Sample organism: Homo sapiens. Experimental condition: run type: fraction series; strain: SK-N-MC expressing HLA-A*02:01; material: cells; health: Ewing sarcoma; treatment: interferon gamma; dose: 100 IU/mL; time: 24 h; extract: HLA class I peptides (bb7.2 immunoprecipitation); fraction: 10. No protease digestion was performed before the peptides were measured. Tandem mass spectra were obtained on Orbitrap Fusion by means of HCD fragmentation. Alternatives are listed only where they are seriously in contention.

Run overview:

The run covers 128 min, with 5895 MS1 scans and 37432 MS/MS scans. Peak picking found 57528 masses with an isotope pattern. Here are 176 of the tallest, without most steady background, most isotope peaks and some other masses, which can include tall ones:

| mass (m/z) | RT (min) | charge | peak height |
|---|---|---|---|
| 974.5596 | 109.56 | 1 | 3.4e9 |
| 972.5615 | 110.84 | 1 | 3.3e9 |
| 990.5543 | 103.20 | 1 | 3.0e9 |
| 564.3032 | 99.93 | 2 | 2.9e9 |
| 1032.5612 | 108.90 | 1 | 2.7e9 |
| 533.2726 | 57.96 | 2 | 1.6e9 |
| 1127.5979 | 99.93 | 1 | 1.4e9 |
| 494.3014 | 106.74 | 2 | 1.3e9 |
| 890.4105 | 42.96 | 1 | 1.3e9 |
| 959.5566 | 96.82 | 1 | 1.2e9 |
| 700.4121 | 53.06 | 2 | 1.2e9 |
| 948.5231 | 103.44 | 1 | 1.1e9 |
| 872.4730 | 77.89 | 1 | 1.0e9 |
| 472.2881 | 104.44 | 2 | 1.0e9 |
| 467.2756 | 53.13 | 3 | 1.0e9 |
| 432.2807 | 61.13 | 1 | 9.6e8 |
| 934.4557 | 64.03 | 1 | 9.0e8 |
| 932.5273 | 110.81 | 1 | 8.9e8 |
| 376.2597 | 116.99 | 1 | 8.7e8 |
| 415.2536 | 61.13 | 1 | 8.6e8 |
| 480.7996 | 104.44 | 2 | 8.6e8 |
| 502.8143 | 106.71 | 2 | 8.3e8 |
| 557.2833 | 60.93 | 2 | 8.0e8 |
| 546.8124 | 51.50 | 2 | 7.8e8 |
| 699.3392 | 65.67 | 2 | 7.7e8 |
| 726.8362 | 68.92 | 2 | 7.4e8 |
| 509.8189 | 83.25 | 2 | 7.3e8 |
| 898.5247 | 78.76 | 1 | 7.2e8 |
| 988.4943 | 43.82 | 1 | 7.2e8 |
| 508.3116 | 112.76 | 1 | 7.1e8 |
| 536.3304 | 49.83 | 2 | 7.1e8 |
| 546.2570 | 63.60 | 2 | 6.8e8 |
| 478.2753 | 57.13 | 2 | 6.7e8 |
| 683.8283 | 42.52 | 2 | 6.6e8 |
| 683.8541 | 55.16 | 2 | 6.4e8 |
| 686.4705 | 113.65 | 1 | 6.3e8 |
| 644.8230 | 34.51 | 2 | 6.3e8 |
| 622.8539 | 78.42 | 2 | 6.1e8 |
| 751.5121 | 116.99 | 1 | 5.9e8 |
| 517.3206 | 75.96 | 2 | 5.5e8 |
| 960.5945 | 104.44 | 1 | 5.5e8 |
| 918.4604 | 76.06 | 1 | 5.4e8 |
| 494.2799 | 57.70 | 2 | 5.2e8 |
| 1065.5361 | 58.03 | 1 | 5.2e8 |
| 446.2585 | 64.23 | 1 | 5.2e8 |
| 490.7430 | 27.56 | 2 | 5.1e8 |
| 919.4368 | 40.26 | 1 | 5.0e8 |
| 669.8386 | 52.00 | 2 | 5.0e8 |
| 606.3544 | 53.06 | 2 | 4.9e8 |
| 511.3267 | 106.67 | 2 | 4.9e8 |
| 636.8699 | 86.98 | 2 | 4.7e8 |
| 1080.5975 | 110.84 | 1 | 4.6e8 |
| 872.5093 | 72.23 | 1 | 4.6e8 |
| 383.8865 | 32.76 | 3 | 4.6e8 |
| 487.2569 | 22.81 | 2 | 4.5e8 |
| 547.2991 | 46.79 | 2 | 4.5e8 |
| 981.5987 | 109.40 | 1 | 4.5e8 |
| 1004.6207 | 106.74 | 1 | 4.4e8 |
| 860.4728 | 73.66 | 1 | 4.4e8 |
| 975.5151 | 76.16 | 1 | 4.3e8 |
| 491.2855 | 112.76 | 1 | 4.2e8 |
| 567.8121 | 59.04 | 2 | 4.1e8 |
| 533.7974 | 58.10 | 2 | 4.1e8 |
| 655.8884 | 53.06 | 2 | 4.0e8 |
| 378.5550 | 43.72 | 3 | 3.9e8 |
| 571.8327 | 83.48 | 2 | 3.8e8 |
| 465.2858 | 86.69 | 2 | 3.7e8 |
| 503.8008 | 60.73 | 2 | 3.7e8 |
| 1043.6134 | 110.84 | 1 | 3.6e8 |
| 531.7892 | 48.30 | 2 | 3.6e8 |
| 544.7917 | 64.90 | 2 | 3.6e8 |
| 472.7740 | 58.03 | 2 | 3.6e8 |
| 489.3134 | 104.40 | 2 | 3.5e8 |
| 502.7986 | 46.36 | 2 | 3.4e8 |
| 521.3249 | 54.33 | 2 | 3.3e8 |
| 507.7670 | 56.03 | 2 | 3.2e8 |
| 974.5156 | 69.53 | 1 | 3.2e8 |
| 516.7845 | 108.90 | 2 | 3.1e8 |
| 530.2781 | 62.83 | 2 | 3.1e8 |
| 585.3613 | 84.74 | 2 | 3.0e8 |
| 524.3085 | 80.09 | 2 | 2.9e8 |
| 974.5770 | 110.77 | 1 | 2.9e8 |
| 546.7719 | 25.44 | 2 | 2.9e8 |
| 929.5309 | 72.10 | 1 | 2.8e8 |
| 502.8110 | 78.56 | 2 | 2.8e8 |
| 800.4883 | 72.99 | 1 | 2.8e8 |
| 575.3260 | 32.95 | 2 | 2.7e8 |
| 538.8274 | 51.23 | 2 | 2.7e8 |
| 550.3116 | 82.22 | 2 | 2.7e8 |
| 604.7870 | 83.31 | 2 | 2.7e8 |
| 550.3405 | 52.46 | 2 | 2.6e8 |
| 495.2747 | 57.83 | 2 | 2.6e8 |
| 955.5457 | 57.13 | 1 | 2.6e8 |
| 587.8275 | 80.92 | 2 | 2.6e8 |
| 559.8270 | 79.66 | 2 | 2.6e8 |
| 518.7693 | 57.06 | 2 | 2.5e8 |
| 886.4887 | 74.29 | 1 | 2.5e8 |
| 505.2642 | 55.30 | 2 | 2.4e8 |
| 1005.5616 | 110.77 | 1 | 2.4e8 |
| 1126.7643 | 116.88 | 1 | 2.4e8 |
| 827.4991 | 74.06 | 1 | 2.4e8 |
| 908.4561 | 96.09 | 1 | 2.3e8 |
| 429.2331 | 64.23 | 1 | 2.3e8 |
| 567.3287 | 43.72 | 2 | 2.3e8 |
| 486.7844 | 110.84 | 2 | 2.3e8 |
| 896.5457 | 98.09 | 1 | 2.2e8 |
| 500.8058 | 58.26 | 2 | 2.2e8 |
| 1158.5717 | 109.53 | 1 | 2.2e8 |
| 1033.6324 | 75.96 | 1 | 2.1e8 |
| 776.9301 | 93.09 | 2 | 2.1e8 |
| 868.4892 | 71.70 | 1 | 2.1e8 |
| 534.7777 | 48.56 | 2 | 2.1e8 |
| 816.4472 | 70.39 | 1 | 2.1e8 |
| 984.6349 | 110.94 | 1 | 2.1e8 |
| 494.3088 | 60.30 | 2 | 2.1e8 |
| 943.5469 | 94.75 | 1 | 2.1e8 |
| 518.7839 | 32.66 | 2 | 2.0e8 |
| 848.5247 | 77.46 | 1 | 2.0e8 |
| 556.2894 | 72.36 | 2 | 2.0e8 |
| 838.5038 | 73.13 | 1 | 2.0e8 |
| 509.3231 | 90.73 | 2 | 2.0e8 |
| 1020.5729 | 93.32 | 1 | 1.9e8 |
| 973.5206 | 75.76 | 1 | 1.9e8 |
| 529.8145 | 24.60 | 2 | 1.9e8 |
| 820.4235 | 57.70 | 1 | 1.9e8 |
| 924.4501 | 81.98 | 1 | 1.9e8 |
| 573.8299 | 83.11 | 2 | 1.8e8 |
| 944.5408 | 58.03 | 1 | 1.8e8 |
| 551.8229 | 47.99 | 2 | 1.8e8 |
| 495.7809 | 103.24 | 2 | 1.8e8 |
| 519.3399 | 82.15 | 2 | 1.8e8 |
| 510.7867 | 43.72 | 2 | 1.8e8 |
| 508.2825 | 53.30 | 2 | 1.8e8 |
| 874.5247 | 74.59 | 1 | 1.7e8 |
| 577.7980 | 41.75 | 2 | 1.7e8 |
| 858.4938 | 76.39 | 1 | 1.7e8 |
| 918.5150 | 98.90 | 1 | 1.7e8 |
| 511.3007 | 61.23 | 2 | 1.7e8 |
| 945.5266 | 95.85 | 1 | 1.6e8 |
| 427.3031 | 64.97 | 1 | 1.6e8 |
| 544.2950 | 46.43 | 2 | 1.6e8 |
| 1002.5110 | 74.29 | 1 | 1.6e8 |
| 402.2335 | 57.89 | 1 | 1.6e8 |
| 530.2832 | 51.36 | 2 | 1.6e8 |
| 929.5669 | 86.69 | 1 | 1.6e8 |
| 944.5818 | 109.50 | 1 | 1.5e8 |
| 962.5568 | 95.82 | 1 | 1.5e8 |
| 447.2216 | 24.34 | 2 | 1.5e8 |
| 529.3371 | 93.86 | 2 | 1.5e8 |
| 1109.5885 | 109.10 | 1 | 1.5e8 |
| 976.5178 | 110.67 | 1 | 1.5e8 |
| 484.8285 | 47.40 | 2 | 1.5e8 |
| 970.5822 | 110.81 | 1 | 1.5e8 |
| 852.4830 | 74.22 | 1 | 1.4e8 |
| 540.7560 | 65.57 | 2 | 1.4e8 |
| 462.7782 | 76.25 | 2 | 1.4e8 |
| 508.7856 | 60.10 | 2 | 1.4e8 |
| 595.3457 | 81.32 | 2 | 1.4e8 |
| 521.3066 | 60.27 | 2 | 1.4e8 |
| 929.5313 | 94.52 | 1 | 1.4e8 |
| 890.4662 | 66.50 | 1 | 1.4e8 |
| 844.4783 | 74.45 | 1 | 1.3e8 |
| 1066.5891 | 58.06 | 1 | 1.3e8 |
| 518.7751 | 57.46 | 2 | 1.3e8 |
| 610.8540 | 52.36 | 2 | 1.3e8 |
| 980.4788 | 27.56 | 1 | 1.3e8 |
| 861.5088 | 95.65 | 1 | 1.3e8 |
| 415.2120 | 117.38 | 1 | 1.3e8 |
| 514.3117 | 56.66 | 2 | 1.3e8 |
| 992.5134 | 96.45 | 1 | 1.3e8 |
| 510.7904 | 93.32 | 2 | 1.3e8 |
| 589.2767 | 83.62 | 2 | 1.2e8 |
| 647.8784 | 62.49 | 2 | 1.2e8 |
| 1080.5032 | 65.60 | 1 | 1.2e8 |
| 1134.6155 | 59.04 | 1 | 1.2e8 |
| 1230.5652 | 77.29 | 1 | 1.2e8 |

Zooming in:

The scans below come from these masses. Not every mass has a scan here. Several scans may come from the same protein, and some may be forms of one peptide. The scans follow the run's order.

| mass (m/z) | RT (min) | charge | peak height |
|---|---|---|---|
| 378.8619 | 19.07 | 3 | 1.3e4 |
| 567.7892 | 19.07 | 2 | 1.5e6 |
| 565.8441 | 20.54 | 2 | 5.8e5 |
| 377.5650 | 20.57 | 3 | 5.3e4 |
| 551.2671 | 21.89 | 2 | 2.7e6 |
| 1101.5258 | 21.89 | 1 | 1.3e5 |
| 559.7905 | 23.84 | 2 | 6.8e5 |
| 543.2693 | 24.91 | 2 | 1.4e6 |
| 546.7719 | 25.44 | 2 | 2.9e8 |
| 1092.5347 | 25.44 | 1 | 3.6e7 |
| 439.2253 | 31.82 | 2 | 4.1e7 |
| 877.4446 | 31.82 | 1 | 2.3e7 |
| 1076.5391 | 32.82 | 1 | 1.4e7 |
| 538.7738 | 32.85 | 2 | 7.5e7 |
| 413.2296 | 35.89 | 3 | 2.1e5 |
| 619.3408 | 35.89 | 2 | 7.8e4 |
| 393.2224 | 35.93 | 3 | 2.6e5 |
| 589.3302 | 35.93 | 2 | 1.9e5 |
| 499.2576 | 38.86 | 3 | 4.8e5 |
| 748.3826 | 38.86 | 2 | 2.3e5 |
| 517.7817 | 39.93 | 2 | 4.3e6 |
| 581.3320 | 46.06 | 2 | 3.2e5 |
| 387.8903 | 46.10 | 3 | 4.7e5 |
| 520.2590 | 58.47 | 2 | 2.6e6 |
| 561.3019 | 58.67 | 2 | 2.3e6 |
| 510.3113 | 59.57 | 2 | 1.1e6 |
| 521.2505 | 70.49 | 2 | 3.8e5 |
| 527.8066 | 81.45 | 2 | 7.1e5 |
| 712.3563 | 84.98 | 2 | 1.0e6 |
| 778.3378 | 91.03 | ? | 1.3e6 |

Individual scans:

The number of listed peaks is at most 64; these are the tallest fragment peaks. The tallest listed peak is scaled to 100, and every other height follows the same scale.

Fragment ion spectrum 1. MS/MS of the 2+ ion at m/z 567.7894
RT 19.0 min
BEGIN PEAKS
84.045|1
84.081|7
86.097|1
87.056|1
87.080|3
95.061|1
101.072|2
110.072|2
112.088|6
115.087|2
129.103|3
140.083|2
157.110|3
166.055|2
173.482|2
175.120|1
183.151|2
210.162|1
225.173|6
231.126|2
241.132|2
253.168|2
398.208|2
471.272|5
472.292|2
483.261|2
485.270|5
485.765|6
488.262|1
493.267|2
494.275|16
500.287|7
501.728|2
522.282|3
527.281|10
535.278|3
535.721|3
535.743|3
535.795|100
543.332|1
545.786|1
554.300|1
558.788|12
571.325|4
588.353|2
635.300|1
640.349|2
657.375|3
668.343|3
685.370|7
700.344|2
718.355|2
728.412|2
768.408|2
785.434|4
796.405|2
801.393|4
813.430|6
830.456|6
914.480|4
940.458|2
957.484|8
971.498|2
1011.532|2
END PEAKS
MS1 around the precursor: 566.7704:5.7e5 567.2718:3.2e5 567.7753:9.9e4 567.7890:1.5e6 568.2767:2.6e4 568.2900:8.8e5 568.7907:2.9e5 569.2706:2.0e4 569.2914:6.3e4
Candidate: RLTEANQRM(ox)
Probability correct: 99%
Source protein: Gem-associated protein 5 (GEMIN5, Q8TEQ6)
Peak annotations:
- Imm-E-H2O, 84.045
- Imm-L/I, 86.097
- Imm-N, 87.056
- Imm-Q, 101.072
- Imm-R-NH3, 112.088
- y1, 166.055
- b2-NH3, 253.168
- a4, 472.292
- b4-NH3, 483.261
- b8 2+, 485.270
- b4, 500.287
- parent-CH4SO 2+, 535.795
- a5, 543.332
- b5-NH3, 554.300
- parent-H2O 2+, 558.788
- b5, 571.325
- y5, 635.300
- a6, 657.375
- b6-NH3, 668.343
- b6, 685.370
- y6-CH4SO, 700.344
- a7, 785.434
- b7-NH3, 796.405
- y7-CH4SO, 801.393
- b7, 813.430
- y8-CH4SO, 914.480

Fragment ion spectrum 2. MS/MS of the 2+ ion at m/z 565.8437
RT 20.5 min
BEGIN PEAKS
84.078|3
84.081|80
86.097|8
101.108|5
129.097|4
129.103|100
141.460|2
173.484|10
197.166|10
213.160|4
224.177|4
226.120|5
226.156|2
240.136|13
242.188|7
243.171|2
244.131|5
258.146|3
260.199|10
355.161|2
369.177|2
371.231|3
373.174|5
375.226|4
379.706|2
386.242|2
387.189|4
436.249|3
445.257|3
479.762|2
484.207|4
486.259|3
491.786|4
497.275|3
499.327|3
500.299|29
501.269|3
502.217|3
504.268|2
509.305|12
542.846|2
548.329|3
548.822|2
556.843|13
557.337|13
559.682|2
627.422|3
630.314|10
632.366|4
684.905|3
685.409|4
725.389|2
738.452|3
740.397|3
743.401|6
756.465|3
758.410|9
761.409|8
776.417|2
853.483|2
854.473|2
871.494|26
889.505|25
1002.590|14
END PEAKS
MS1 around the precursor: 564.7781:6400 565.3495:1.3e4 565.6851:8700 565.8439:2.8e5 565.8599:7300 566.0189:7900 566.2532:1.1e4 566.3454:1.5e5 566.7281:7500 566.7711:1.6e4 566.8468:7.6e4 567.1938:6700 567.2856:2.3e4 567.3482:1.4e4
Candidate: KLKEKEDKL
Probability correct: 99%
Source protein: Transcription initiation factor TFIID subunit 1 (TAF1, P21675) (or a close relative)
Peak annotations:
- Imm-K-NH3, 84.081
- Imm-L/I, 86.097
- a1, 101.108
- b2-H2O, 224.177
- b2, 242.188
- y2-NH3, 243.171
- y2, 260.199
- KED-H2O internal, 355.161
- EKE-H2O internal, 369.177
- LKE internal, 371.231
- KED internal, 373.174
- y3, 375.226
- KEK internal, 386.242
- EKE internal, 387.189
- b7 2+, 436.249
- y7 2+, 445.257
- y4-H2O, 486.259
- b8-NH3 2+, 491.786
- b4, 499.327
- b8 2+, 500.299
- KEDK internal, 501.269
- EKED internal, 502.217
- y4, 504.268
- parent-H2O 2+, 556.843
- parent-NH3 2+, 557.337
- b5, 627.422
- y5, 632.366
- b6-H2O, 738.452
- y6-H2O, 743.401
- b6, 756.465
- y6, 761.409
- b7-H2O, 853.483
- b7-NH3, 854.473
- b7, 871.494
- y7, 889.505
- y8, 1002.590

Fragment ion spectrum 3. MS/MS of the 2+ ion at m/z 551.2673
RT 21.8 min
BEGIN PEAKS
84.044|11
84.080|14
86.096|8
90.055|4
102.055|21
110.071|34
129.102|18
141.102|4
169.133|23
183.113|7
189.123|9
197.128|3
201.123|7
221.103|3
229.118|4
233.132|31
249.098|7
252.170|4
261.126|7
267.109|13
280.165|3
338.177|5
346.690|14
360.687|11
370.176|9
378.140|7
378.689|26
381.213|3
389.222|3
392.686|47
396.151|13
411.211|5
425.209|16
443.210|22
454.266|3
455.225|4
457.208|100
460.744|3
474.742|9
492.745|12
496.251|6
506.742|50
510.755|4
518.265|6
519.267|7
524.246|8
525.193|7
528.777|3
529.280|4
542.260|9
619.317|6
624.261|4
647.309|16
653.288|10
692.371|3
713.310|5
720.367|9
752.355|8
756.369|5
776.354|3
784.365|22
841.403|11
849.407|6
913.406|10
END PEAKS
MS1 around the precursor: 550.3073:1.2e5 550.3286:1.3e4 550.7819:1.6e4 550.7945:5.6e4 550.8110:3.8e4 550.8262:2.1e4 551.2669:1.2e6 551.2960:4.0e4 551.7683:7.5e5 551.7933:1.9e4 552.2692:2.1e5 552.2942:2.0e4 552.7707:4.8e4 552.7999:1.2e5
Candidate: M(ox)LKEEHEVA
Probability correct: 99%
Source protein: Interferon-induced transmembrane protein 3 (IFITM3, Q01628)
Peak annotations:
- Imm-E-H2O, 84.044
- Imm-K-NH3, 84.080
- Imm-L/I, 86.096
- y1, 90.055
- Imm-E, 102.055
- Imm-H, 110.071
- y2, 189.123
- b2-CH4SO, 197.128
- EV-CO internal, 201.123
- EV internal, 229.118
- a2, 233.132
- EH-H2O internal, 249.098
- b2, 261.126
- EH internal, 267.109
- EEH-H2O internal, 378.140
- b3, 389.222
- b6 2+, 392.686
- EEH internal, 396.151
- b4-CH4SO, 454.266
- y4, 455.225
- b7 2+, 457.208
- b8 2+, 506.742
- b4, 518.265
- parent-CH4SO 2+, 519.267
- KEEH internal, 524.246
- EEHE internal, 525.193
- parent-H2O 2+, 542.260
- b5, 647.309
- y6, 713.310
- b6-CH4SO, 720.367
- a6, 756.369
- b6, 784.365
- y7, 841.403
- b7-CH4SO, 849.407
- b7, 913.406

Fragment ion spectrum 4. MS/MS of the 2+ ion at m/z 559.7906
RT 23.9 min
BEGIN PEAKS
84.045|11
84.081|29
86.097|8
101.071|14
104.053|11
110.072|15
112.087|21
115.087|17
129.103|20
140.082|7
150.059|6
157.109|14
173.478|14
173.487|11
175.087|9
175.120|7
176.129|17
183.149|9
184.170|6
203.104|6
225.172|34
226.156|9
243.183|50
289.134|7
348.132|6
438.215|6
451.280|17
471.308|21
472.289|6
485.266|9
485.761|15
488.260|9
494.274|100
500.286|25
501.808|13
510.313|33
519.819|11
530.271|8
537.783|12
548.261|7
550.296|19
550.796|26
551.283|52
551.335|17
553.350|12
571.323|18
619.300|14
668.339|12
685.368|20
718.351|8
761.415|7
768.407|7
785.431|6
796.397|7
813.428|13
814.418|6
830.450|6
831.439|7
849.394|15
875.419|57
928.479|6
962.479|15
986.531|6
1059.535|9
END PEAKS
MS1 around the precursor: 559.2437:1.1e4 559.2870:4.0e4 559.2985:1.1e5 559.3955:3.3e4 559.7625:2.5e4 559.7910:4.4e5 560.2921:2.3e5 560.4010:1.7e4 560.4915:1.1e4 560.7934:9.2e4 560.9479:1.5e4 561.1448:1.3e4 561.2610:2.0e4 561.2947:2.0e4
Relative to scan 1, the neutral mass is about 16.00 Da lighter. Shared peaks include scan 1's b4, b5, b6, b7 and b8 2+. Shifted by that mass: scan 1's y1 to 150.059, y5 to 619.300.
Candidate: RLTEANQRM
Probability correct: 99%
Source protein: Gem-associated protein 5 (GEMIN5, Q8TEQ6)
Peak annotations:
- Imm-E-H2O, 84.045
- Imm-L/I, 86.097
- Imm-Q, 101.071
- Imm-M, 104.053
- Imm-R-NH3, 112.087
- y1, 150.059
- y2-NH3, 289.134
- a4, 472.289
- b8 2+, 485.266
- b4, 500.286
- y4, 548.261
- parent-NH3 2+, 551.283
- b5, 571.323
- y5, 619.300
- b6-NH3, 668.339
- b6, 685.368
- a7, 785.431
- b7-NH3, 796.397
- b7, 813.428
- y7, 849.394
- y8, 962.479

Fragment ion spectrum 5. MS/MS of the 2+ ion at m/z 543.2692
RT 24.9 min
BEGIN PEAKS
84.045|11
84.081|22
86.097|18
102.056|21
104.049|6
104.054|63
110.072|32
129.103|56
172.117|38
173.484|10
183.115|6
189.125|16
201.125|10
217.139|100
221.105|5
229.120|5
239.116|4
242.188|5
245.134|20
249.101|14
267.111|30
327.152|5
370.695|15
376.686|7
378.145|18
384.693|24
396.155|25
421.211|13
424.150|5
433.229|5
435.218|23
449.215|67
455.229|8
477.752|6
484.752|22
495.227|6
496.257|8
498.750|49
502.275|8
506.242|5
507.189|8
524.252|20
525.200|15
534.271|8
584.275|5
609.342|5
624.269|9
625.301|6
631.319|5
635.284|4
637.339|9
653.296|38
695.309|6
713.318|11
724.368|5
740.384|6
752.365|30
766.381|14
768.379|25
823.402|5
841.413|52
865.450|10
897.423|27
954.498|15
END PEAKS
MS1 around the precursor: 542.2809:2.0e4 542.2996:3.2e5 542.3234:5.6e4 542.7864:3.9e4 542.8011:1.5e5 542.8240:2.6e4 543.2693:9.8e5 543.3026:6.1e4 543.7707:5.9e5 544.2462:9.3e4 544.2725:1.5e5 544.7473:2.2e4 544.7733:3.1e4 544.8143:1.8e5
Relative to scan 3, the neutral mass is about 16.00 Da lighter. The peaks in common include that scan's y2, y4, y6 and y7. Moved by the same mass, divided by the ion's charge: scan 3's b2 to 245.134, b4 to 502.275, b5 to 631.319, b6 to 768.379, b6 2+ to 384.693.
Candidate: MLKEEHEVA
Probability correct: 99%
Source protein: Interferon-induced transmembrane protein 3 (IFITM3, Q01628)
Peak annotations:
- Imm-E-H2O, 84.045
- Imm-K-NH3, 84.081
- Imm-L/I, 86.097
- Imm-E, 102.056
- Imm-M, 104.054
- Imm-H, 110.072
- y2, 189.125
- EV-CO internal, 201.125
- a2, 217.139
- EV internal, 229.120
- EH-CO internal, 239.116
- LK internal, 242.188
- b2, 245.134
- EH-H2O internal, 249.101
- EH internal, 267.111
- EEH-H2O internal, 378.145
- b6 2+, 384.693
- EEH internal, 396.155
- y7 2+, 421.211
- b7 2+, 449.215
- y4, 455.229
- y8 2+, 477.752
- EHEV internal, 495.227
- b8 2+, 498.750
- b4, 502.275
- KEEH internal, 524.252
- EEHE internal, 525.200
- parent-H2O 2+, 534.271
- y5, 584.275
- b5, 631.319
- y6-H2O, 695.309
- y6, 713.318
- a6, 740.384
- b6, 768.379
- y7-H2O, 823.402
- y7, 841.413
- b7, 897.423
- y8, 954.498

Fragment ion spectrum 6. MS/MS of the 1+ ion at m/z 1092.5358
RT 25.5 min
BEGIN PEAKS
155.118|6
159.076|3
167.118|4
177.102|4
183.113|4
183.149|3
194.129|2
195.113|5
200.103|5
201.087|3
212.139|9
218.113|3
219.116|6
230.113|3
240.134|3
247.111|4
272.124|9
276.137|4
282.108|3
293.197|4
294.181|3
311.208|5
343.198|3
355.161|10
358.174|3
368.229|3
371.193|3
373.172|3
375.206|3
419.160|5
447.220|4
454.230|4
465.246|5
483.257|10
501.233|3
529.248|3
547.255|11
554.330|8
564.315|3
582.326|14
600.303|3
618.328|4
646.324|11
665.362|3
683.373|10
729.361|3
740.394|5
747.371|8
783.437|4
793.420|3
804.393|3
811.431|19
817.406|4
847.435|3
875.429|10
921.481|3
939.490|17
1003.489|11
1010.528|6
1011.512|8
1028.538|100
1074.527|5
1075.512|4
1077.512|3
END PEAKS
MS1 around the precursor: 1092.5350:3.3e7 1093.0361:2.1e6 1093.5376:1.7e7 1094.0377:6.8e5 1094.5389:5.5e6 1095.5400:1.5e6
Candidate: KM(ox)VGDVTGAQA
Probability correct: 99%
Source protein: Interferon-induced transmembrane protein 3 (IFITM3, Q01628) (or a close relative)
Peak annotations:
- y2-H2O, 200.103
- b2-CH4SO, 212.139
- y2, 218.113
- b2, 276.137
- b3-CH4SO, 311.208
- b4-CH4SO, 368.229
- b3, 375.206
- y5, 447.220
- b5-CH4SO, 483.257
- b5-H2O, 529.248
- b5, 547.255
- b6-CH4SO, 582.326
- a6, 618.328
- b6, 646.324
- b7-CH4SO, 683.373
- b7-H2O, 729.361
- b8-CH4SO, 740.394
- b7, 747.371
- b8, 804.393
- b9-CH4SO, 811.431
- y9, 817.406
- a9, 847.435
- b9, 875.429
- b10-CH4SO, 939.490
- b10, 1003.489
- parent-CH4SO, 1028.538
- parent-H2O, 1074.527
- parent-NH3, 1075.512

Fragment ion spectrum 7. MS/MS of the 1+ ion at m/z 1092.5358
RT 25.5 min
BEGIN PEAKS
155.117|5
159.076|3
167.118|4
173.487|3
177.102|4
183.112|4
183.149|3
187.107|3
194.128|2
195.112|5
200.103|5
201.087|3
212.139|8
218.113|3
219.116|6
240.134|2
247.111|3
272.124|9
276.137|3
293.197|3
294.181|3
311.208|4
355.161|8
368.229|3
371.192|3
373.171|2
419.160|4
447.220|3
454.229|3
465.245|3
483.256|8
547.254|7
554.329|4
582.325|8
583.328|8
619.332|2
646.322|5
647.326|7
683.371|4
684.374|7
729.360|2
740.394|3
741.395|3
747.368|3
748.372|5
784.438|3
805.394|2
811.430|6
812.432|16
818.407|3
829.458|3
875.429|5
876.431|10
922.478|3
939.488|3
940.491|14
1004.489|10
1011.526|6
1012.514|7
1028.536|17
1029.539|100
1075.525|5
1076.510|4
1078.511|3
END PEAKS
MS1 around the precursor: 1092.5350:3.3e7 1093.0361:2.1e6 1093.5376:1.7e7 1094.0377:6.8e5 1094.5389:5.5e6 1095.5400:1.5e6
The same precursor as scan 6 and at about the same time. Recurring here: scan 6's b2, b5, b6, b7, b9, y2 and y5.
Candidate: KM(ox)VGDVTGAQA
Probability correct: 90%
Source protein: Interferon-induced transmembrane protein 3 (IFITM3, Q01628) (or a close relative)
Peak annotations:
- y2-H2O, 200.103
- b2-CH4SO, 212.139
- y2, 218.113
- b2, 276.137
- b3-CH4SO, 311.208
- b4-CH4SO, 368.229
- y5, 447.220
- b5-CH4SO, 483.256
- b5, 547.254
- b6-CH4SO, 582.325
- b6, 646.322
- b7-CH4SO, 683.371
- b7-H2O, 729.360
- b8-CH4SO, 740.394
- b7, 747.368
- b9-CH4SO, 811.430
- b9, 875.429
- b10-CH4SO, 939.488
- parent-CH4SO, 1028.536

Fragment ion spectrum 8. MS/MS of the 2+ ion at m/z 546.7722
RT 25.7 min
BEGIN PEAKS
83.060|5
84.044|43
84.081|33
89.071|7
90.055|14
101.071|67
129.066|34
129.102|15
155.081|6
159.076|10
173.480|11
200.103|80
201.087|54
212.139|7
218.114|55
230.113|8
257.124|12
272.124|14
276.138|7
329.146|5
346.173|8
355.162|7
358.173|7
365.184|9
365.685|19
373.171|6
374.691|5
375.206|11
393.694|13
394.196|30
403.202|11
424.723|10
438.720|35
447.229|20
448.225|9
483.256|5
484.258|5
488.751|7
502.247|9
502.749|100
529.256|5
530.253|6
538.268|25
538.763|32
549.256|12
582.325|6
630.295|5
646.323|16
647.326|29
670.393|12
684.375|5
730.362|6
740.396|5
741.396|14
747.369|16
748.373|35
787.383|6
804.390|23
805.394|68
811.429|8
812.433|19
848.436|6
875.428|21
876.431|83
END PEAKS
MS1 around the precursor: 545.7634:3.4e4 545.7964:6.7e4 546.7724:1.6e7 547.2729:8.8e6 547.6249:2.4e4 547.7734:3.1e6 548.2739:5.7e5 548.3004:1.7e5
Same neutral mass as scan 6, at another charge and at about the same time. The peaks in common include that scan's b2, b3, b6, b7, b8, b9 and y2.
Candidate: KM(ox)VGDVTGAQA
Probability correct: 99%
Source protein: Interferon-induced transmembrane protein 3 (IFITM3, Q01628) (or a close relative)
Peak annotations:
- Imm-Q-NH3, 84.044
- Imm-K-NH3, 84.081
- y1, 90.055
- Imm-Q, 101.071
- y2-H2O, 200.103
- y2-NH3, 201.087
- b2-CH4SO, 212.139
- y2, 218.114
- TGA internal, 230.113
- GAQ internal, 257.124
- y3-NH3, 272.124
- b2, 276.138
- y4-NH3, 329.146
- y4, 346.173
- TGAQ internal, 358.173
- b7-H2O 2+, 365.184
- GDVT internal, 373.171
- b3, 375.206
- b8-H2O 2+, 393.694
- b5-CH4SO, 483.256
- b10 2+, 502.247
- y6-NH3, 529.256
- b6-CH4SO, 582.325
- b6, 646.323
- b8-CH4SO, 740.396
- b7, 747.369
- b8, 804.390
- b9-CH4SO, 811.429
- b9, 875.428

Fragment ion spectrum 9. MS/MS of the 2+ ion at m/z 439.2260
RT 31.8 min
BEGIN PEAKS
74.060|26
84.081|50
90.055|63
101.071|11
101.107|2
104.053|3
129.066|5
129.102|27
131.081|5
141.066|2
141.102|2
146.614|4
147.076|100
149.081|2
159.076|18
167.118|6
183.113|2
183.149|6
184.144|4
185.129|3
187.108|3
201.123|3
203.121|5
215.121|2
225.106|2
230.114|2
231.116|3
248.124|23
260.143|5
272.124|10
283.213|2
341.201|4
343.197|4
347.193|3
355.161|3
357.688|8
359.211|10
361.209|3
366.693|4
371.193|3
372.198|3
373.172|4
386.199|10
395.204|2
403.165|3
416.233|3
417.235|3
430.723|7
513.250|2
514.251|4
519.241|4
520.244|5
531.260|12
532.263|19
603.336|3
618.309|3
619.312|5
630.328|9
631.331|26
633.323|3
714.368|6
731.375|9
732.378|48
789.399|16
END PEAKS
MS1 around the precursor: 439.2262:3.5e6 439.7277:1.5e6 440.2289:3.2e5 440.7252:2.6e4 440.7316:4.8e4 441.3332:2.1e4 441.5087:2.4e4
Candidate: KMVGDVTGA
Probability correct: 99%
Source protein: Interferon-induced transmembrane protein 3 (IFITM3, Q01628) (or a close relative)
Peak annotations:
- Imm-T, 74.060
- Imm-K-NH3, 84.081
- y1, 90.055
- a1, 101.107
- Imm-M, 104.053
- y2-H2O, 129.066
- y2, 147.076
- y3-H2O, 230.114
- y3, 248.124
- b2, 260.143
- VGD internal, 272.124
- b3-H2O, 341.201
- y4, 347.193
- b3, 359.211
- VGDV internal, 371.193
- GDVT internal, 373.172
- MVGD internal, 403.165
- b4, 416.233
- b5-H2O, 513.250
- y6, 519.241
- b5, 531.260
- y7, 618.309
- b6, 630.328
- b7, 731.375

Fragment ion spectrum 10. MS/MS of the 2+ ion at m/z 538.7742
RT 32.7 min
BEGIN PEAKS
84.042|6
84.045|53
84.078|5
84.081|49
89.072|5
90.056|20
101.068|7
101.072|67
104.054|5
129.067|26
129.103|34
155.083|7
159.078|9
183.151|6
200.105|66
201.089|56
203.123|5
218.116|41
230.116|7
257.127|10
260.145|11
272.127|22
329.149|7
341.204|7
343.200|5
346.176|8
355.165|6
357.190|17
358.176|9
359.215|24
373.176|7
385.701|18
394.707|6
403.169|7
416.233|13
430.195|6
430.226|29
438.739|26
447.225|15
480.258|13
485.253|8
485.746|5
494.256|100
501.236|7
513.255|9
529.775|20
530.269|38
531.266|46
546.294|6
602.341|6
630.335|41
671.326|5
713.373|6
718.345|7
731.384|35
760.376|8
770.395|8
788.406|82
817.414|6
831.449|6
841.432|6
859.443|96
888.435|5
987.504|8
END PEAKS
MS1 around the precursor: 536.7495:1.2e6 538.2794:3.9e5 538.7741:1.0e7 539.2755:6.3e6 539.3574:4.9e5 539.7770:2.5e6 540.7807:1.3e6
Compared with scan 6, this peptide measures about 15.99 Da lighter. Shared peaks include that scan's y2, y5 and y9. Moved by the same mass: that scan's b2 to 260.145, b3 to 359.215, b5 to 531.266, b6 to 630.335, b7 to 731.384.
Candidate: KMVGDVTGAQA
Probability correct: 99%
Source protein: Interferon-induced transmembrane protein 3 (IFITM3, Q01628) (or a close relative)
Peak annotations:
- Imm-Q-NH3, 84.045
- Imm-K-NH3, 84.081
- y1, 90.056
- Imm-Q, 101.072
- Imm-M, 104.054
- GA internal, 129.067
- TG internal, 159.078
- y2-H2O, 200.105
- y2-NH3, 201.089
- y2, 218.116
- TGA internal, 230.116
- GAQ internal, 257.127
- b2, 260.145
- y3-NH3, 272.127
- y4-NH3, 329.149
- b3-H2O, 341.204
- y4, 346.176
- b7-H2O 2+, 357.190
- TGAQ internal, 358.176
- b3, 359.215
- GDVT internal, 373.176
- b8-H2O 2+, 385.701
- b8 2+, 394.707
- MVGD internal, 403.169
- b4, 416.233
- y5-NH3, 430.195
- b9 2+, 430.226
- y5, 447.225
- b10-H2O 2+, 485.253
- b10-NH3 2+, 485.746
- b10 2+, 494.256
- b5-H2O, 513.255
- parent-H2O 2+, 529.775
- parent-NH3 2+, 530.269
- b5, 531.266
- y6, 546.294
- a6, 602.341
- b6, 630.335
- b7-H2O, 713.373
- y8, 718.345
- b7, 731.384
- b8-H2O, 770.395
- b8, 788.406
- y9, 817.414
- a9, 831.449
- b9-H2O, 841.432
- b9, 859.443
- b10, 987.504

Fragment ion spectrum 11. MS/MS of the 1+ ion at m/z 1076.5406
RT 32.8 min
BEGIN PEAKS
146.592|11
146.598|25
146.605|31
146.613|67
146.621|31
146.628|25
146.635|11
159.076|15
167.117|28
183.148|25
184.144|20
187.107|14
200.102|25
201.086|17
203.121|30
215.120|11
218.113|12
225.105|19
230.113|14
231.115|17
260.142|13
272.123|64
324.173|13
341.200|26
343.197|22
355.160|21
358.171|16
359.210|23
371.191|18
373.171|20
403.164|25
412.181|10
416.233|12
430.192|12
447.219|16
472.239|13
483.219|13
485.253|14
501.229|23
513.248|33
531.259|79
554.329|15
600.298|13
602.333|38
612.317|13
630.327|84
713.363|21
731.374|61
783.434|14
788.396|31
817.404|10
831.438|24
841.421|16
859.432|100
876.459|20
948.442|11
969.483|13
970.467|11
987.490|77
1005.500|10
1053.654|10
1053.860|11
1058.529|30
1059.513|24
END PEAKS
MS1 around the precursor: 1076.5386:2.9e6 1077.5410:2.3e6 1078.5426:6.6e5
Same neutral mass as scan 10, in a different charge state and at about the same time. The peaks in common include scan 10's b6, b7, b8, b9, b10, y2, y5 and y9.
Candidate: KMVGDVTGAQA
Probability correct: 99%
Source protein: Interferon-induced transmembrane protein 3 (IFITM3, Q01628) (or a close relative)
Peak annotations:
- TG internal, 159.076
- y2-H2O, 200.102
- MV-CO internal, 203.121
- y2, 218.113
- TGA internal, 230.113
- MV internal, 231.115
- b2, 260.142
- VGD internal, 272.123
- TGAQ internal, 358.171
- b3, 359.210
- VGDV internal, 371.191
- GDVT internal, 373.171
- MVGD internal, 403.164
- b4, 416.233
- y5-NH3, 430.192
- y5, 447.219
- b5-H2O, 513.248
- b5, 531.259
- a6, 602.333
- b6-H2O, 612.317
- b6, 630.327
- b7-H2O, 713.363
- b7, 731.374
- b8, 788.396
- y9, 817.404
- a9, 831.438
- b9-H2O, 841.421
- b9, 859.432
- y10, 948.442
- b10-H2O, 969.483
- b10-NH3, 970.467
- b10, 987.490
- parent-H2O, 1058.529
- parent-NH3, 1059.513

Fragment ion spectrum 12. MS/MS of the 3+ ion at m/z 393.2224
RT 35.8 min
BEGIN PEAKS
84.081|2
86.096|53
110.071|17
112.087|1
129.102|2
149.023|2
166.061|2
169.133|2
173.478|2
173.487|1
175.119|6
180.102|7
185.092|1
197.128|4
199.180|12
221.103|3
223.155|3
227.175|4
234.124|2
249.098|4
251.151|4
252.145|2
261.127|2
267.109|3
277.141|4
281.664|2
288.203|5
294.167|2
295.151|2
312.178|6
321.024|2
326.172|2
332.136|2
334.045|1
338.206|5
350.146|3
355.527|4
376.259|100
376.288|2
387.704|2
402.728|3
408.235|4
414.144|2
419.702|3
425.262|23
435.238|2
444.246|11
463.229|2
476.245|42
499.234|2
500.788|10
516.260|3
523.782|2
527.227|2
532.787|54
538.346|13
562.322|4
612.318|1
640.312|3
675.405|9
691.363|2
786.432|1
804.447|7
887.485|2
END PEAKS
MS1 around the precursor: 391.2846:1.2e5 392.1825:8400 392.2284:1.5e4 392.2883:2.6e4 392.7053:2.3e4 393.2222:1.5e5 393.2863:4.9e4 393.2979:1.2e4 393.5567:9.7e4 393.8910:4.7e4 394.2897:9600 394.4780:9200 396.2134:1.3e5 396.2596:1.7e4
Candidate: LLM(ox)EHHRII
Probability correct: 99%
Source protein: Neuron navigator 3 (NAV3, Q8IVL0)
Peak annotations:
- Imm-L/I, 86.096
- Imm-H, 110.071
- Imm-R-NH3, 112.087
- a2, 199.180
- b2, 227.175
- EH-H2O internal, 249.098
- LM(ox) internal, 261.127
- EH internal, 267.109
- HR internal, 294.167
- y5 2+, 338.206
- y8 3+, 355.527
- y6 2+, 402.728
- M(ox)EH internal, 414.144
- y7-CH4SO 2+, 444.246
- y7 2+, 476.245
- y8-CH4SO 2+, 500.788
- b8 2+, 523.782
- LM(ox)EH internal, 527.227
- y8 2+, 532.787
- y4, 538.346
- a5, 612.318
- b5, 640.312
- y5, 675.405
- y6-H2O, 786.432
- y6, 804.447
- y7-CH4SO, 887.485

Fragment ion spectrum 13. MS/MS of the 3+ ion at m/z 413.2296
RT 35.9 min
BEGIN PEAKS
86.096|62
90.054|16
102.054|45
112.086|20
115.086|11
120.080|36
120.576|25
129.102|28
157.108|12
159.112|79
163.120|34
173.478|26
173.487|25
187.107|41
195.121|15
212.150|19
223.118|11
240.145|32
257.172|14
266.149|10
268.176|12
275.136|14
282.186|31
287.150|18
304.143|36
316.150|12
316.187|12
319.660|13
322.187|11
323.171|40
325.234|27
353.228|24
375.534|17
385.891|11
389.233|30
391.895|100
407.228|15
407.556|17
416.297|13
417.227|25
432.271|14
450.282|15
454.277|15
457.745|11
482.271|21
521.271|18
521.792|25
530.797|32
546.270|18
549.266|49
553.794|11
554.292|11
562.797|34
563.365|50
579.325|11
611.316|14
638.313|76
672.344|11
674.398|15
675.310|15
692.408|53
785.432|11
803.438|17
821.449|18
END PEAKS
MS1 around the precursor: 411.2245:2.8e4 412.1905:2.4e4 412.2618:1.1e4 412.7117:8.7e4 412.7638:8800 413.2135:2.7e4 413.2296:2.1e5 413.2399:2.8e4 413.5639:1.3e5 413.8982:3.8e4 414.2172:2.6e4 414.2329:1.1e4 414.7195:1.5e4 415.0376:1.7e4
Candidate: RM(ox)IEEFRKL
Probability correct: 99%
Source protein: Transcription initiation factor TFIID subunit 1 (TAF1, P21675)
Peak annotations:
- Imm-L/I, 86.096
- Imm-E, 102.054
- Imm-R-NH3, 112.086
- Imm-F, 120.080
- b2-CH4SO, 240.145
- y4 2+, 282.186
- b2, 304.143
- b3-CH4SO, 353.228
- a3, 389.233
- parent-CH4SO 3+, 391.895
- parent-H2O 3+, 407.228
- parent-NH3 3+, 407.556
- y3, 416.297
- b3, 417.227
- FRK internal, 432.271
- b4-CH4SO, 482.271
- b4, 546.270
- b8 2+, 553.794
- b8 2+ M+1, 554.292
- y4, 563.365
- b5-CH4SO, 611.316
- y5-H2O, 674.398
- b5, 675.310
- y5, 692.408
- y6-H2O, 803.438
- y6, 821.449

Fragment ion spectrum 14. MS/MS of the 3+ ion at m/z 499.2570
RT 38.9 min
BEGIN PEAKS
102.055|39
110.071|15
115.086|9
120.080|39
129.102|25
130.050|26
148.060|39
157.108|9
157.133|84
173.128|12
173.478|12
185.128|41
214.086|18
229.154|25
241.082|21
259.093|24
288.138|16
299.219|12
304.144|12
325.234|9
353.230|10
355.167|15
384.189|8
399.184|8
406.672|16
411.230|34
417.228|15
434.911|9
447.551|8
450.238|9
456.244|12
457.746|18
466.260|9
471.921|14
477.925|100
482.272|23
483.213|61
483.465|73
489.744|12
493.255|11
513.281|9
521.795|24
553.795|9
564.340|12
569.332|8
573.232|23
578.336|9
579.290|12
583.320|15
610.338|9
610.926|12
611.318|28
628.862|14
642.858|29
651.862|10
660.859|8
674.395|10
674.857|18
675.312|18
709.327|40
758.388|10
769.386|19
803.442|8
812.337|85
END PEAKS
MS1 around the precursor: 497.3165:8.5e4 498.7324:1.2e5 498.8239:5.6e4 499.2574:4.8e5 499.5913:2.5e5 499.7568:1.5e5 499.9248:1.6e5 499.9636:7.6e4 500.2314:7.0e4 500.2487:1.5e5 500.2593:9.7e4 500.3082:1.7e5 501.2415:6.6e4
Compared with scan 13, this peptide measures about 258.08 Da heavier. The peaks in common include that scan's b2, b3, b5 and b8 2+. Moved by the same mass, divided by the ion's charge: scan 13's y3 to 674.395 (y5 here), y4 2+ to 411.230 (y6 2+ here).
Candidate: RM(ox)IEEFRKLEE
Probability correct: 99%
Source protein: Transcription initiation factor TFIID subunit 1 (TAF1, P21675)
Peak annotations:
- Imm-E, 102.055
- Imm-F, 120.080
- y1-H2O, 130.050
- y1, 148.060
- y2-H2O, 259.093
- b2, 304.144
- b3-CH4SO, 353.230
- y6 2+, 411.230
- b3, 417.228
- parent-CH4SO 3+, 477.925
- b4-CH4SO, 482.272
- b7 2+, 489.744
- parent-H2O 3+, 493.255
- b8 2+, 553.795
- b9 2+, 610.338
- b5-CH4SO, 611.318
- y5, 674.395
- b10 2+, 674.857
- b5, 675.312
- b6-CH4SO, 758.388
- y6-H2O, 803.442

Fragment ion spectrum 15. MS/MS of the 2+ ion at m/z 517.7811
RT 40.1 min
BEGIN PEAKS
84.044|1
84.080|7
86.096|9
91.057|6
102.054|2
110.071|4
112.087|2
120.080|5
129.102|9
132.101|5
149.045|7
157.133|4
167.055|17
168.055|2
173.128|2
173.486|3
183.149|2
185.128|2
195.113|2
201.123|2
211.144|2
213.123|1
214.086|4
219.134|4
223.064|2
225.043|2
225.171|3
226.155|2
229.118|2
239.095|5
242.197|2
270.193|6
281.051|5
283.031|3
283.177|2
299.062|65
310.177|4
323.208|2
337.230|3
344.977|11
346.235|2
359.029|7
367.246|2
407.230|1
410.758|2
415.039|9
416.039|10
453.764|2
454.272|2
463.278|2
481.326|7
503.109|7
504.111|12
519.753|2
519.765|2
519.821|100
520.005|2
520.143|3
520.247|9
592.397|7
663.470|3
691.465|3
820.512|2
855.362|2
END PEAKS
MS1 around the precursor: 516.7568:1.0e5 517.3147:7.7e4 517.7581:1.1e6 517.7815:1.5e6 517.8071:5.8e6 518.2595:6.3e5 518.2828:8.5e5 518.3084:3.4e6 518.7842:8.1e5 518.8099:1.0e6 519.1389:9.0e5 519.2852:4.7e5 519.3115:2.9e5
Candidate: none found

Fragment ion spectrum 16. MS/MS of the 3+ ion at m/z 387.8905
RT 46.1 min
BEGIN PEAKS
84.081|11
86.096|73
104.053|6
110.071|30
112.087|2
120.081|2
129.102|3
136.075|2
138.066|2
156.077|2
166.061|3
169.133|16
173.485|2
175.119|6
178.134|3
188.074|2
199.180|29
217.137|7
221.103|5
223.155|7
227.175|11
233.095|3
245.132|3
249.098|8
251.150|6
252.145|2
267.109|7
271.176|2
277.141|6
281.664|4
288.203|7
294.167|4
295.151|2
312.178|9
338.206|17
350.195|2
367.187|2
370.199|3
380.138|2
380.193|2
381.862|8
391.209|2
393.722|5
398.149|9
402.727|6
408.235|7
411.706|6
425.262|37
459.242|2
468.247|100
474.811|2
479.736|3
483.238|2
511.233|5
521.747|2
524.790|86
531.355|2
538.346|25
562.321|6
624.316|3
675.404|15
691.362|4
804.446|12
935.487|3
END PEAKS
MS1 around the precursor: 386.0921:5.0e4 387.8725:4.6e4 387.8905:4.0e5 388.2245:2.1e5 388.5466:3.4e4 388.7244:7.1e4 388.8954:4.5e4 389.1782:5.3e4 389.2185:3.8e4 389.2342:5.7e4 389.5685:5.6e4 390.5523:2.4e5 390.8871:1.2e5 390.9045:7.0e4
Compared with scan 12, this peptide measures about 16.00 Da lighter. The peaks in common include scan 12's b2, y4, y5, y5 2+, y6 and y6 2+. Moved by the same mass, divided by the ion's charge: scan 12's b5 to 624.316, y7 2+ to 468.247, y8 2+ to 524.790, y8 3+ to 350.195.
Candidate: LLMEHHRII
Probability correct: 99%
Source protein: Neuron navigator 3 (NAV3, Q8IVL0)
Peak annotations:
- Imm-L/I, 86.096
- Imm-M, 104.053
- Imm-H, 110.071
- Imm-R-NH3, 112.087
- a2, 199.180
- LM-CO internal, 217.137
- b2, 227.175
- LM internal, 245.132
- EH-H2O internal, 249.098
- EH internal, 267.109
- HR internal, 294.167
- y5 2+, 338.206
- y8 3+, 350.195
- MEH-H2O internal, 380.138
- y6-H2O 2+, 393.722
- MEH internal, 398.149
- y6 2+, 402.727
- b7 2+, 459.242
- y7 2+, 468.247
- LMEH internal, 511.233
- y8 2+, 524.790
- y4, 538.346
- b5, 624.316
- y5, 675.404
- y6, 804.446
- y7, 935.487

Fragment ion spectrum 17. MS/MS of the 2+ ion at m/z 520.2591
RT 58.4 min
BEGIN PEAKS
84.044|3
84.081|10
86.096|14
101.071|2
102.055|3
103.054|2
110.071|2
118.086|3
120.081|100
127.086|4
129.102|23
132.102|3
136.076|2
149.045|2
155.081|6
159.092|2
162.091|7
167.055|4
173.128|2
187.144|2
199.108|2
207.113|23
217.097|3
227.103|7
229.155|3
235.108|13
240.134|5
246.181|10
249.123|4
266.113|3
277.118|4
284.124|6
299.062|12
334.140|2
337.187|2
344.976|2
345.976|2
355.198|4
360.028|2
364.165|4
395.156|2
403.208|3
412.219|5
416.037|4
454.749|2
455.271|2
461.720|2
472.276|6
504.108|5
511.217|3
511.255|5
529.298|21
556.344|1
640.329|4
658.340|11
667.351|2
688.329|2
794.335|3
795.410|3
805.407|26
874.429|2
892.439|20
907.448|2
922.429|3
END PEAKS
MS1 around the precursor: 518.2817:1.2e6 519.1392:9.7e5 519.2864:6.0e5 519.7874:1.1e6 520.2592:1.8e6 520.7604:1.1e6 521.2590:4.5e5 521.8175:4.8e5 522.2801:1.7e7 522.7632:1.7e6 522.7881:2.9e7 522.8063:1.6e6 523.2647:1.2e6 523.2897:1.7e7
Candidate: FSFEGPEKV
Probability correct: 99%
Source protein: IQ motif and SEC7 domain-containing protein 1 (IQSEC1, Q6DN90)
Peak annotations:
- Imm-E-H2O, 84.044
- Imm-K-NH3, 84.081
- Imm-E, 102.055
- y1, 118.086
- Imm-F, 120.081
- GP-CO internal, 127.086
- GP internal, 155.081
- PE-CO internal, 199.108
- a2, 207.113
- b2-H2O, 217.097
- PE internal, 227.103
- y2-NH3, 229.155
- b2, 235.108
- y2, 246.181
- FE-CO internal, 249.123
- EGP-H2O internal, 266.113
- FE internal, 277.118
- EGP internal, 284.124
- FEG internal, 334.140
- PEK-H2O internal, 337.187
- PEK internal, 355.198
- b3-H2O, 364.165
- y7 2+, 403.208
- GPEK internal, 412.219
- b8 2+, 461.720
- y4, 472.276
- b4, 511.217
- parent-H2O 2+, 511.255
- y5, 529.298
- y6-H2O, 640.329
- y6, 658.340
- b7, 794.335
- y7, 805.407
- y8-H2O, 874.429
- y8, 892.439
- b8, 922.429

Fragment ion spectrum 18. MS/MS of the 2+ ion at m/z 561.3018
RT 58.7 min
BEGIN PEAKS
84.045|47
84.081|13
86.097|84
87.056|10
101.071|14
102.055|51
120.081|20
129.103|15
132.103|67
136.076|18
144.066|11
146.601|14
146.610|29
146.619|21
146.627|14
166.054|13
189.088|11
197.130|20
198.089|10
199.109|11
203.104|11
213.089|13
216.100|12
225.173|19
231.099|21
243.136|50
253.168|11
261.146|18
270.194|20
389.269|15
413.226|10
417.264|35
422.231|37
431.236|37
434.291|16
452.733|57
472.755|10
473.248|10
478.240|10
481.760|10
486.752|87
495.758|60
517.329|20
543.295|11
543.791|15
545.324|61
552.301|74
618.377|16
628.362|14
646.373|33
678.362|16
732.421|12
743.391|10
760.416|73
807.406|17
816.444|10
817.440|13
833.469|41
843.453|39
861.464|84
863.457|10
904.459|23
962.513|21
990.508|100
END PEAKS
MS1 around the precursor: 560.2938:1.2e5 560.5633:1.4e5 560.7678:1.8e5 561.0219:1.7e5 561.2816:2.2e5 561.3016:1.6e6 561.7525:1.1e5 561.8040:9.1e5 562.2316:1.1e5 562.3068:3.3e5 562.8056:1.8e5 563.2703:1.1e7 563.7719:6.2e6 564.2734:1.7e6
Candidate: RLFQTNTEL
Probability correct: 99%
Source protein: Phospholipid-transporting ATPase IG (ATP11C, Q8NB49)
Peak annotations:
- Imm-E-H2O, 84.045
- Imm-L/I, 86.097
- Imm-N, 87.056
- Imm-Q, 101.071
- Imm-E, 102.055
- Imm-F, 120.081
- y1, 132.103
- TN-H2O internal, 198.089
- TE-CO internal, 203.104
- TE-H2O internal, 213.089
- TN internal, 216.100
- TE internal, 231.099
- y2-H2O, 243.136
- b2-NH3, 253.168
- y2, 261.146
- b2, 270.194
- a3, 389.269
- b3, 417.264
- b7-H2O 2+, 422.231
- b7 2+, 431.236
- b8-H2O 2+, 486.752
- b8 2+, 495.758
- a4, 517.329
- b4, 545.324
- parent-H2O 2+, 552.301
- a5, 618.377
- b5-H2O, 628.362
- b5, 646.373
- a6, 732.421
- b6-NH3, 743.391
- b6, 760.416
- a7, 833.469
- b7-H2O, 843.453
- b7, 861.464
- a8, 962.513
- b8, 990.508

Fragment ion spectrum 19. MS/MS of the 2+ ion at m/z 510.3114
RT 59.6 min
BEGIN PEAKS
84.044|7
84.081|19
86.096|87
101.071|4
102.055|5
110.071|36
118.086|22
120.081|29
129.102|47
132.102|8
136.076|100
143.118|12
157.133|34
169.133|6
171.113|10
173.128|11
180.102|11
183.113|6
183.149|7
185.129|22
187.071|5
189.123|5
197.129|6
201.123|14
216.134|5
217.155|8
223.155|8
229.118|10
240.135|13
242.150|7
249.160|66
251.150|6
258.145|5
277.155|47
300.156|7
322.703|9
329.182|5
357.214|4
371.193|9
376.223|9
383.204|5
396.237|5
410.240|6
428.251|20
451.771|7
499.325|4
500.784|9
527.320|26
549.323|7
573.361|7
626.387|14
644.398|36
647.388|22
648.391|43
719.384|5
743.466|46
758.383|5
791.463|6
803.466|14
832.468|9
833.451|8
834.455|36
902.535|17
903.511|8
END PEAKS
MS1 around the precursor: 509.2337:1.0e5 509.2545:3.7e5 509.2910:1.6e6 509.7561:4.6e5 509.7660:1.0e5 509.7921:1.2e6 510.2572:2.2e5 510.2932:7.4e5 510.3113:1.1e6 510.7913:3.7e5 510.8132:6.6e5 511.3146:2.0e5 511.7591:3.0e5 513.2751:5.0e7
Candidate: YLVAEKVVV
Probability correct: 99%
Source protein: Heat shock protein HSP 90-beta (HSP90AB1, P08238)
Peak annotations:
- Imm-E-H2O, 84.044
- Imm-K-NH3, 84.081
- Imm-L/I, 86.096
- Imm-E, 102.055
- y1, 118.086
- Imm-Y, 136.076
- VA-CO internal, 143.118
- VA internal, 171.113
- y2, 217.155
- EK-H2O internal, 240.135
- a2, 249.160
- EK internal, 258.145
- b2, 277.155
- VAE internal, 300.156
- y6 2+, 322.703
- AEK internal, 329.182
- EKV internal, 357.214
- b3, 376.223
- VAEK internal, 428.251
- b8 2+, 451.771
- y5, 573.361
- y6-H2O, 626.387
- y6, 644.398
- y7, 743.466
- b7, 803.466
- b8, 902.535
Further peaks fit a co-eluting peptide: ALGEPLYRV [z=2] - b2 185.129, b3 242.150, b4 371.193, y5 647.388, y7 833.451

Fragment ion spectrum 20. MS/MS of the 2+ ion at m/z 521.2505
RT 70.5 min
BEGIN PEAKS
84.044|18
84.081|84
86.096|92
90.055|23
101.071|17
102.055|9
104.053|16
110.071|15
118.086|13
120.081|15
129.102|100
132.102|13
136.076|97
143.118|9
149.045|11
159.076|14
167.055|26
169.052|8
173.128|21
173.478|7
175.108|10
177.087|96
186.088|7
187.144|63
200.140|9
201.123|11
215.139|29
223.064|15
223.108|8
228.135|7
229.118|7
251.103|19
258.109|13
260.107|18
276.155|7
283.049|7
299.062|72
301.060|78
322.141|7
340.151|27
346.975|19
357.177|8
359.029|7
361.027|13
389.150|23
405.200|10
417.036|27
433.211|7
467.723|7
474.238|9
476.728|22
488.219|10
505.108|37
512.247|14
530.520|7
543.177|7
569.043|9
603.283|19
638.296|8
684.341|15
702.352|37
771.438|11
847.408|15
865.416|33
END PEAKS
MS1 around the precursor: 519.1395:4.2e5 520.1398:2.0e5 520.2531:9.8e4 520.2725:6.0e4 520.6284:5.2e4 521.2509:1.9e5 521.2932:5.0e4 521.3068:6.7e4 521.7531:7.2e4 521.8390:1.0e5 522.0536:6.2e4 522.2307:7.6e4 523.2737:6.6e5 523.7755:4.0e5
Candidate: TIMQEVYSA
Probability correct: 99%
Source protein: Gem-associated protein 5 (GEMIN5, Q8TEQ6)
Peak annotations:
- Imm-E-H2O, 84.044
- Imm-L/I, 86.096
- y1, 90.055
- Imm-Q, 101.071
- Imm-E, 102.055
- Imm-M, 104.053
- Imm-Y, 136.076
- y2-H2O, 159.076
- y2, 177.087
- a2, 187.144
- EV-CO internal, 201.123
- b2, 215.139
- YS-CO internal, 223.108
- EV internal, 229.118
- YS internal, 251.103
- QE internal, 258.109
- MQ internal, 260.107
- y3-H2O, 322.141
- y3, 340.151
- QEV internal, 357.177
- MQE internal, 389.150
- b4, 474.238
- MQEV internal, 488.219
- parent-H2O 2+, 512.247
- b5, 603.283
- b6-H2O, 684.341
- b6, 702.352
- b7-H2O, 847.408
- b7, 865.416

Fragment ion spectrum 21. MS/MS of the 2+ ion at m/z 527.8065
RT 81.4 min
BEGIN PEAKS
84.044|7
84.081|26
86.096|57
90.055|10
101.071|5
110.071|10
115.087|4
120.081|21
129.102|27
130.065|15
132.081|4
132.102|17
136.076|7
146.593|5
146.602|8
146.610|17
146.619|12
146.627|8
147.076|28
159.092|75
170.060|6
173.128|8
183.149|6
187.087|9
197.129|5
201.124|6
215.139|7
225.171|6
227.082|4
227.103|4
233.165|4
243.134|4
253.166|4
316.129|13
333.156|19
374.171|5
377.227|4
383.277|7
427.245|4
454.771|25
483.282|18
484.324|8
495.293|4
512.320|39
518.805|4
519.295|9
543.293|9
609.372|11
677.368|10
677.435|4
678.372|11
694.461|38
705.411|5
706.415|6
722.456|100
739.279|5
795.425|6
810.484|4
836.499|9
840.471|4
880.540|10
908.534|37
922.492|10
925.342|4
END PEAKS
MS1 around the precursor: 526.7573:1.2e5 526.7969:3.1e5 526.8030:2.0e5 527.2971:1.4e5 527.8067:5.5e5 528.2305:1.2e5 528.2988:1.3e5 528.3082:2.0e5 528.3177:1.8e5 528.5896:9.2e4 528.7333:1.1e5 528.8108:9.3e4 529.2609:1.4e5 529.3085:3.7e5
Candidate: RLLEPLWGA
Probability correct: 99%
Source protein: Transmembrane protein 115 (TMEM115, Q12893)
Peak annotations:
- Imm-E-H2O, 84.044
- Imm-L/I, 86.096
- y1, 90.055
- y2, 147.076
- Imm-W, 159.092
- LE-CO internal, 215.139
- EP internal, 227.103
- LE internal, 243.134
- b2-NH3, 253.166
- y3, 333.156
- b3, 383.277
- b7 2+, 454.771
- b8 2+, 483.282
- a4, 484.324
- b4-NH3, 495.293
- b4, 512.320
- parent-H2O 2+, 518.805
- parent-NH3 2+, 519.295
- y5, 543.293
- b5, 609.372
- a6, 694.461
- b6, 722.456
- a7, 880.540
- b7, 908.534

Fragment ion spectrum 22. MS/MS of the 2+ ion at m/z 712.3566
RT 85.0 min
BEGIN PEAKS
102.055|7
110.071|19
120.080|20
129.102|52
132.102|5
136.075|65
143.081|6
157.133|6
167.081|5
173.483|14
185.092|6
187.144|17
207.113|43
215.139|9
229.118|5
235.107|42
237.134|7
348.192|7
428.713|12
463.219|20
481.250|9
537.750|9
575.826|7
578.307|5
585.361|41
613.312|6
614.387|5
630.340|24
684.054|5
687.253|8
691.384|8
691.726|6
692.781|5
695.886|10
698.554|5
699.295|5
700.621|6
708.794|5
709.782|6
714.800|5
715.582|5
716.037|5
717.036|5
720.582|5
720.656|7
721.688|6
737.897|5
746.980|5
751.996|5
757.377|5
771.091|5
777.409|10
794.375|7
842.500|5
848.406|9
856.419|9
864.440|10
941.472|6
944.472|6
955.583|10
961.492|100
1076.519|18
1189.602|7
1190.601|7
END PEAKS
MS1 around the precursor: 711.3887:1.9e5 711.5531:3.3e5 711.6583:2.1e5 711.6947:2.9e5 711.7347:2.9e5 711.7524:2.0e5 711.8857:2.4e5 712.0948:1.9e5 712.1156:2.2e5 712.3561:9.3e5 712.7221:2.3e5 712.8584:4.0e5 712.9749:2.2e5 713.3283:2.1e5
Candidate: YALDPSFPRMNL
Probability correct: 99%
Source protein: RNA cytosine C(5)-methyltransferase NSUN2 (NSUN2, Q08J23)
Peak annotations:
- Imm-F, 120.080
- y1, 132.102
- Imm-Y, 136.075
- PS-H2O internal, 167.081
- PS internal, 185.092
- a2, 207.113
- y2-NH3, 229.118
- b2, 235.107
- b3, 348.192
- b4, 463.219
- y8 2+, 481.250
- y5-NH3, 613.312
- y5, 630.340
- y6, 777.409
- b7, 794.375
- y7, 864.440
- y8-NH3, 944.472
- y8, 961.492
- y9, 1076.519
- y10, 1189.602
- y10 M+1, 1190.601

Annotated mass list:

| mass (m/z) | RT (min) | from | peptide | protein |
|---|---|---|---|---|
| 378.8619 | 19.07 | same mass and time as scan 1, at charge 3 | RLTEANQRM(ox) | GEMIN5 |
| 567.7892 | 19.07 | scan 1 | RLTEANQRM(ox) | GEMIN5 |
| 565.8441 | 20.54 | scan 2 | KLKEKEDKL | TAF1 (or a close relative) |
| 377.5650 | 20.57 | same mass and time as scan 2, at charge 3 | KLKEKEDKL | TAF1 (or a close relative) |
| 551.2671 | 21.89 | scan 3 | M(ox)LKEEHEVA | IFITM3 |
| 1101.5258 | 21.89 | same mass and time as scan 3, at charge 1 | M(ox)LKEEHEVA | IFITM3 |
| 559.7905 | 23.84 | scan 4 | RLTEANQRM | GEMIN5 |
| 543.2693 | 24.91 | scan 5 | MLKEEHEVA | IFITM3 |
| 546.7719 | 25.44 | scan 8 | KM(ox)VGDVTGAQA | IFITM3 (or a close relative) |
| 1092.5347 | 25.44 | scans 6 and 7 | KM(ox)VGDVTGAQA | IFITM3 (or a close relative) |
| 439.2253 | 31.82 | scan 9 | KMVGDVTGA | IFITM3 (or a close relative) |
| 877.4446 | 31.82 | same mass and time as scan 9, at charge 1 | KMVGDVTGA | IFITM3 (or a close relative) |
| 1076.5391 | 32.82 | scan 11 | KMVGDVTGAQA | IFITM3 (or a close relative) |
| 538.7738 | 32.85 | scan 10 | KMVGDVTGAQA | IFITM3 (or a close relative) |
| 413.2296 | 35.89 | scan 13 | RM(ox)IEEFRKL | TAF1 |
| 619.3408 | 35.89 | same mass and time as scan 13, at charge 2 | RM(ox)IEEFRKL | TAF1 |
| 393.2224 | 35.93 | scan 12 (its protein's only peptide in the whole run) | LLM(ox)EHHRII | NAV3 (rests on one peptide) |
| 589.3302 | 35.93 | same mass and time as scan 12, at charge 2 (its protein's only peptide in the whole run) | LLM(ox)EHHRII | NAV3 (rests on one peptide) |
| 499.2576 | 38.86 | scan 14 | RM(ox)IEEFRKLEE | TAF1 |
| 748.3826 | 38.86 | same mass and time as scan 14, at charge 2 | RM(ox)IEEFRKLEE | TAF1 |
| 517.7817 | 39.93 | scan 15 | not assigned | - |
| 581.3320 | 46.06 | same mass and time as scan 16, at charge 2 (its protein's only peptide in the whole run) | LLMEHHRII | NAV3 (rests on one peptide) |
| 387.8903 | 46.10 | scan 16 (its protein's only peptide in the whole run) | LLMEHHRII | NAV3 (rests on one peptide) |
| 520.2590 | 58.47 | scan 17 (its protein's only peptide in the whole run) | FSFEGPEKV | IQSEC1 (rests on one peptide) |
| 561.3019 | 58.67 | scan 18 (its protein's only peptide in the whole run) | RLFQTNTEL | ATP11C (rests on one peptide) |
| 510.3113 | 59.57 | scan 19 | YLVAEKVVV | HSP90AB1 |
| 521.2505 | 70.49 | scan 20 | TIMQEVYSA | GEMIN5 |
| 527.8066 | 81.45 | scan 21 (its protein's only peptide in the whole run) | RLLEPLWGA | TMEM115 (rests on one peptide) |
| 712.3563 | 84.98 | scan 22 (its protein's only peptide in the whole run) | YALDPSFPRMNL | NSUN2 (rests on one peptide) |
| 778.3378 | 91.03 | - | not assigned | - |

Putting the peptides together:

- Scans 1, 4 and 20: 2 peptides of Gem-associated protein 5 (GEMIN5, Q8TEQ6). These scans cover residues 1241-1249 and 1437-1445 of its 1508 residues.
- Scans 2, 13 and 14: 3 peptides of Transcription initiation factor TFIID subunit 1 (TAF1, P21675). These scans cover residues 401-411 and 1501-1509 of its 1893 residues. 1 of the peptides could also come from a close relative.
- Scans 3, 5, 6, 7, 8, 9, 10 and 11: 3 peptides of Interferon-induced transmembrane protein 3 (IFITM3, Q01628). These scans cover residues 22-30 and 88-98 of its 133 residues. 2 of the peptides could also come from a close relative.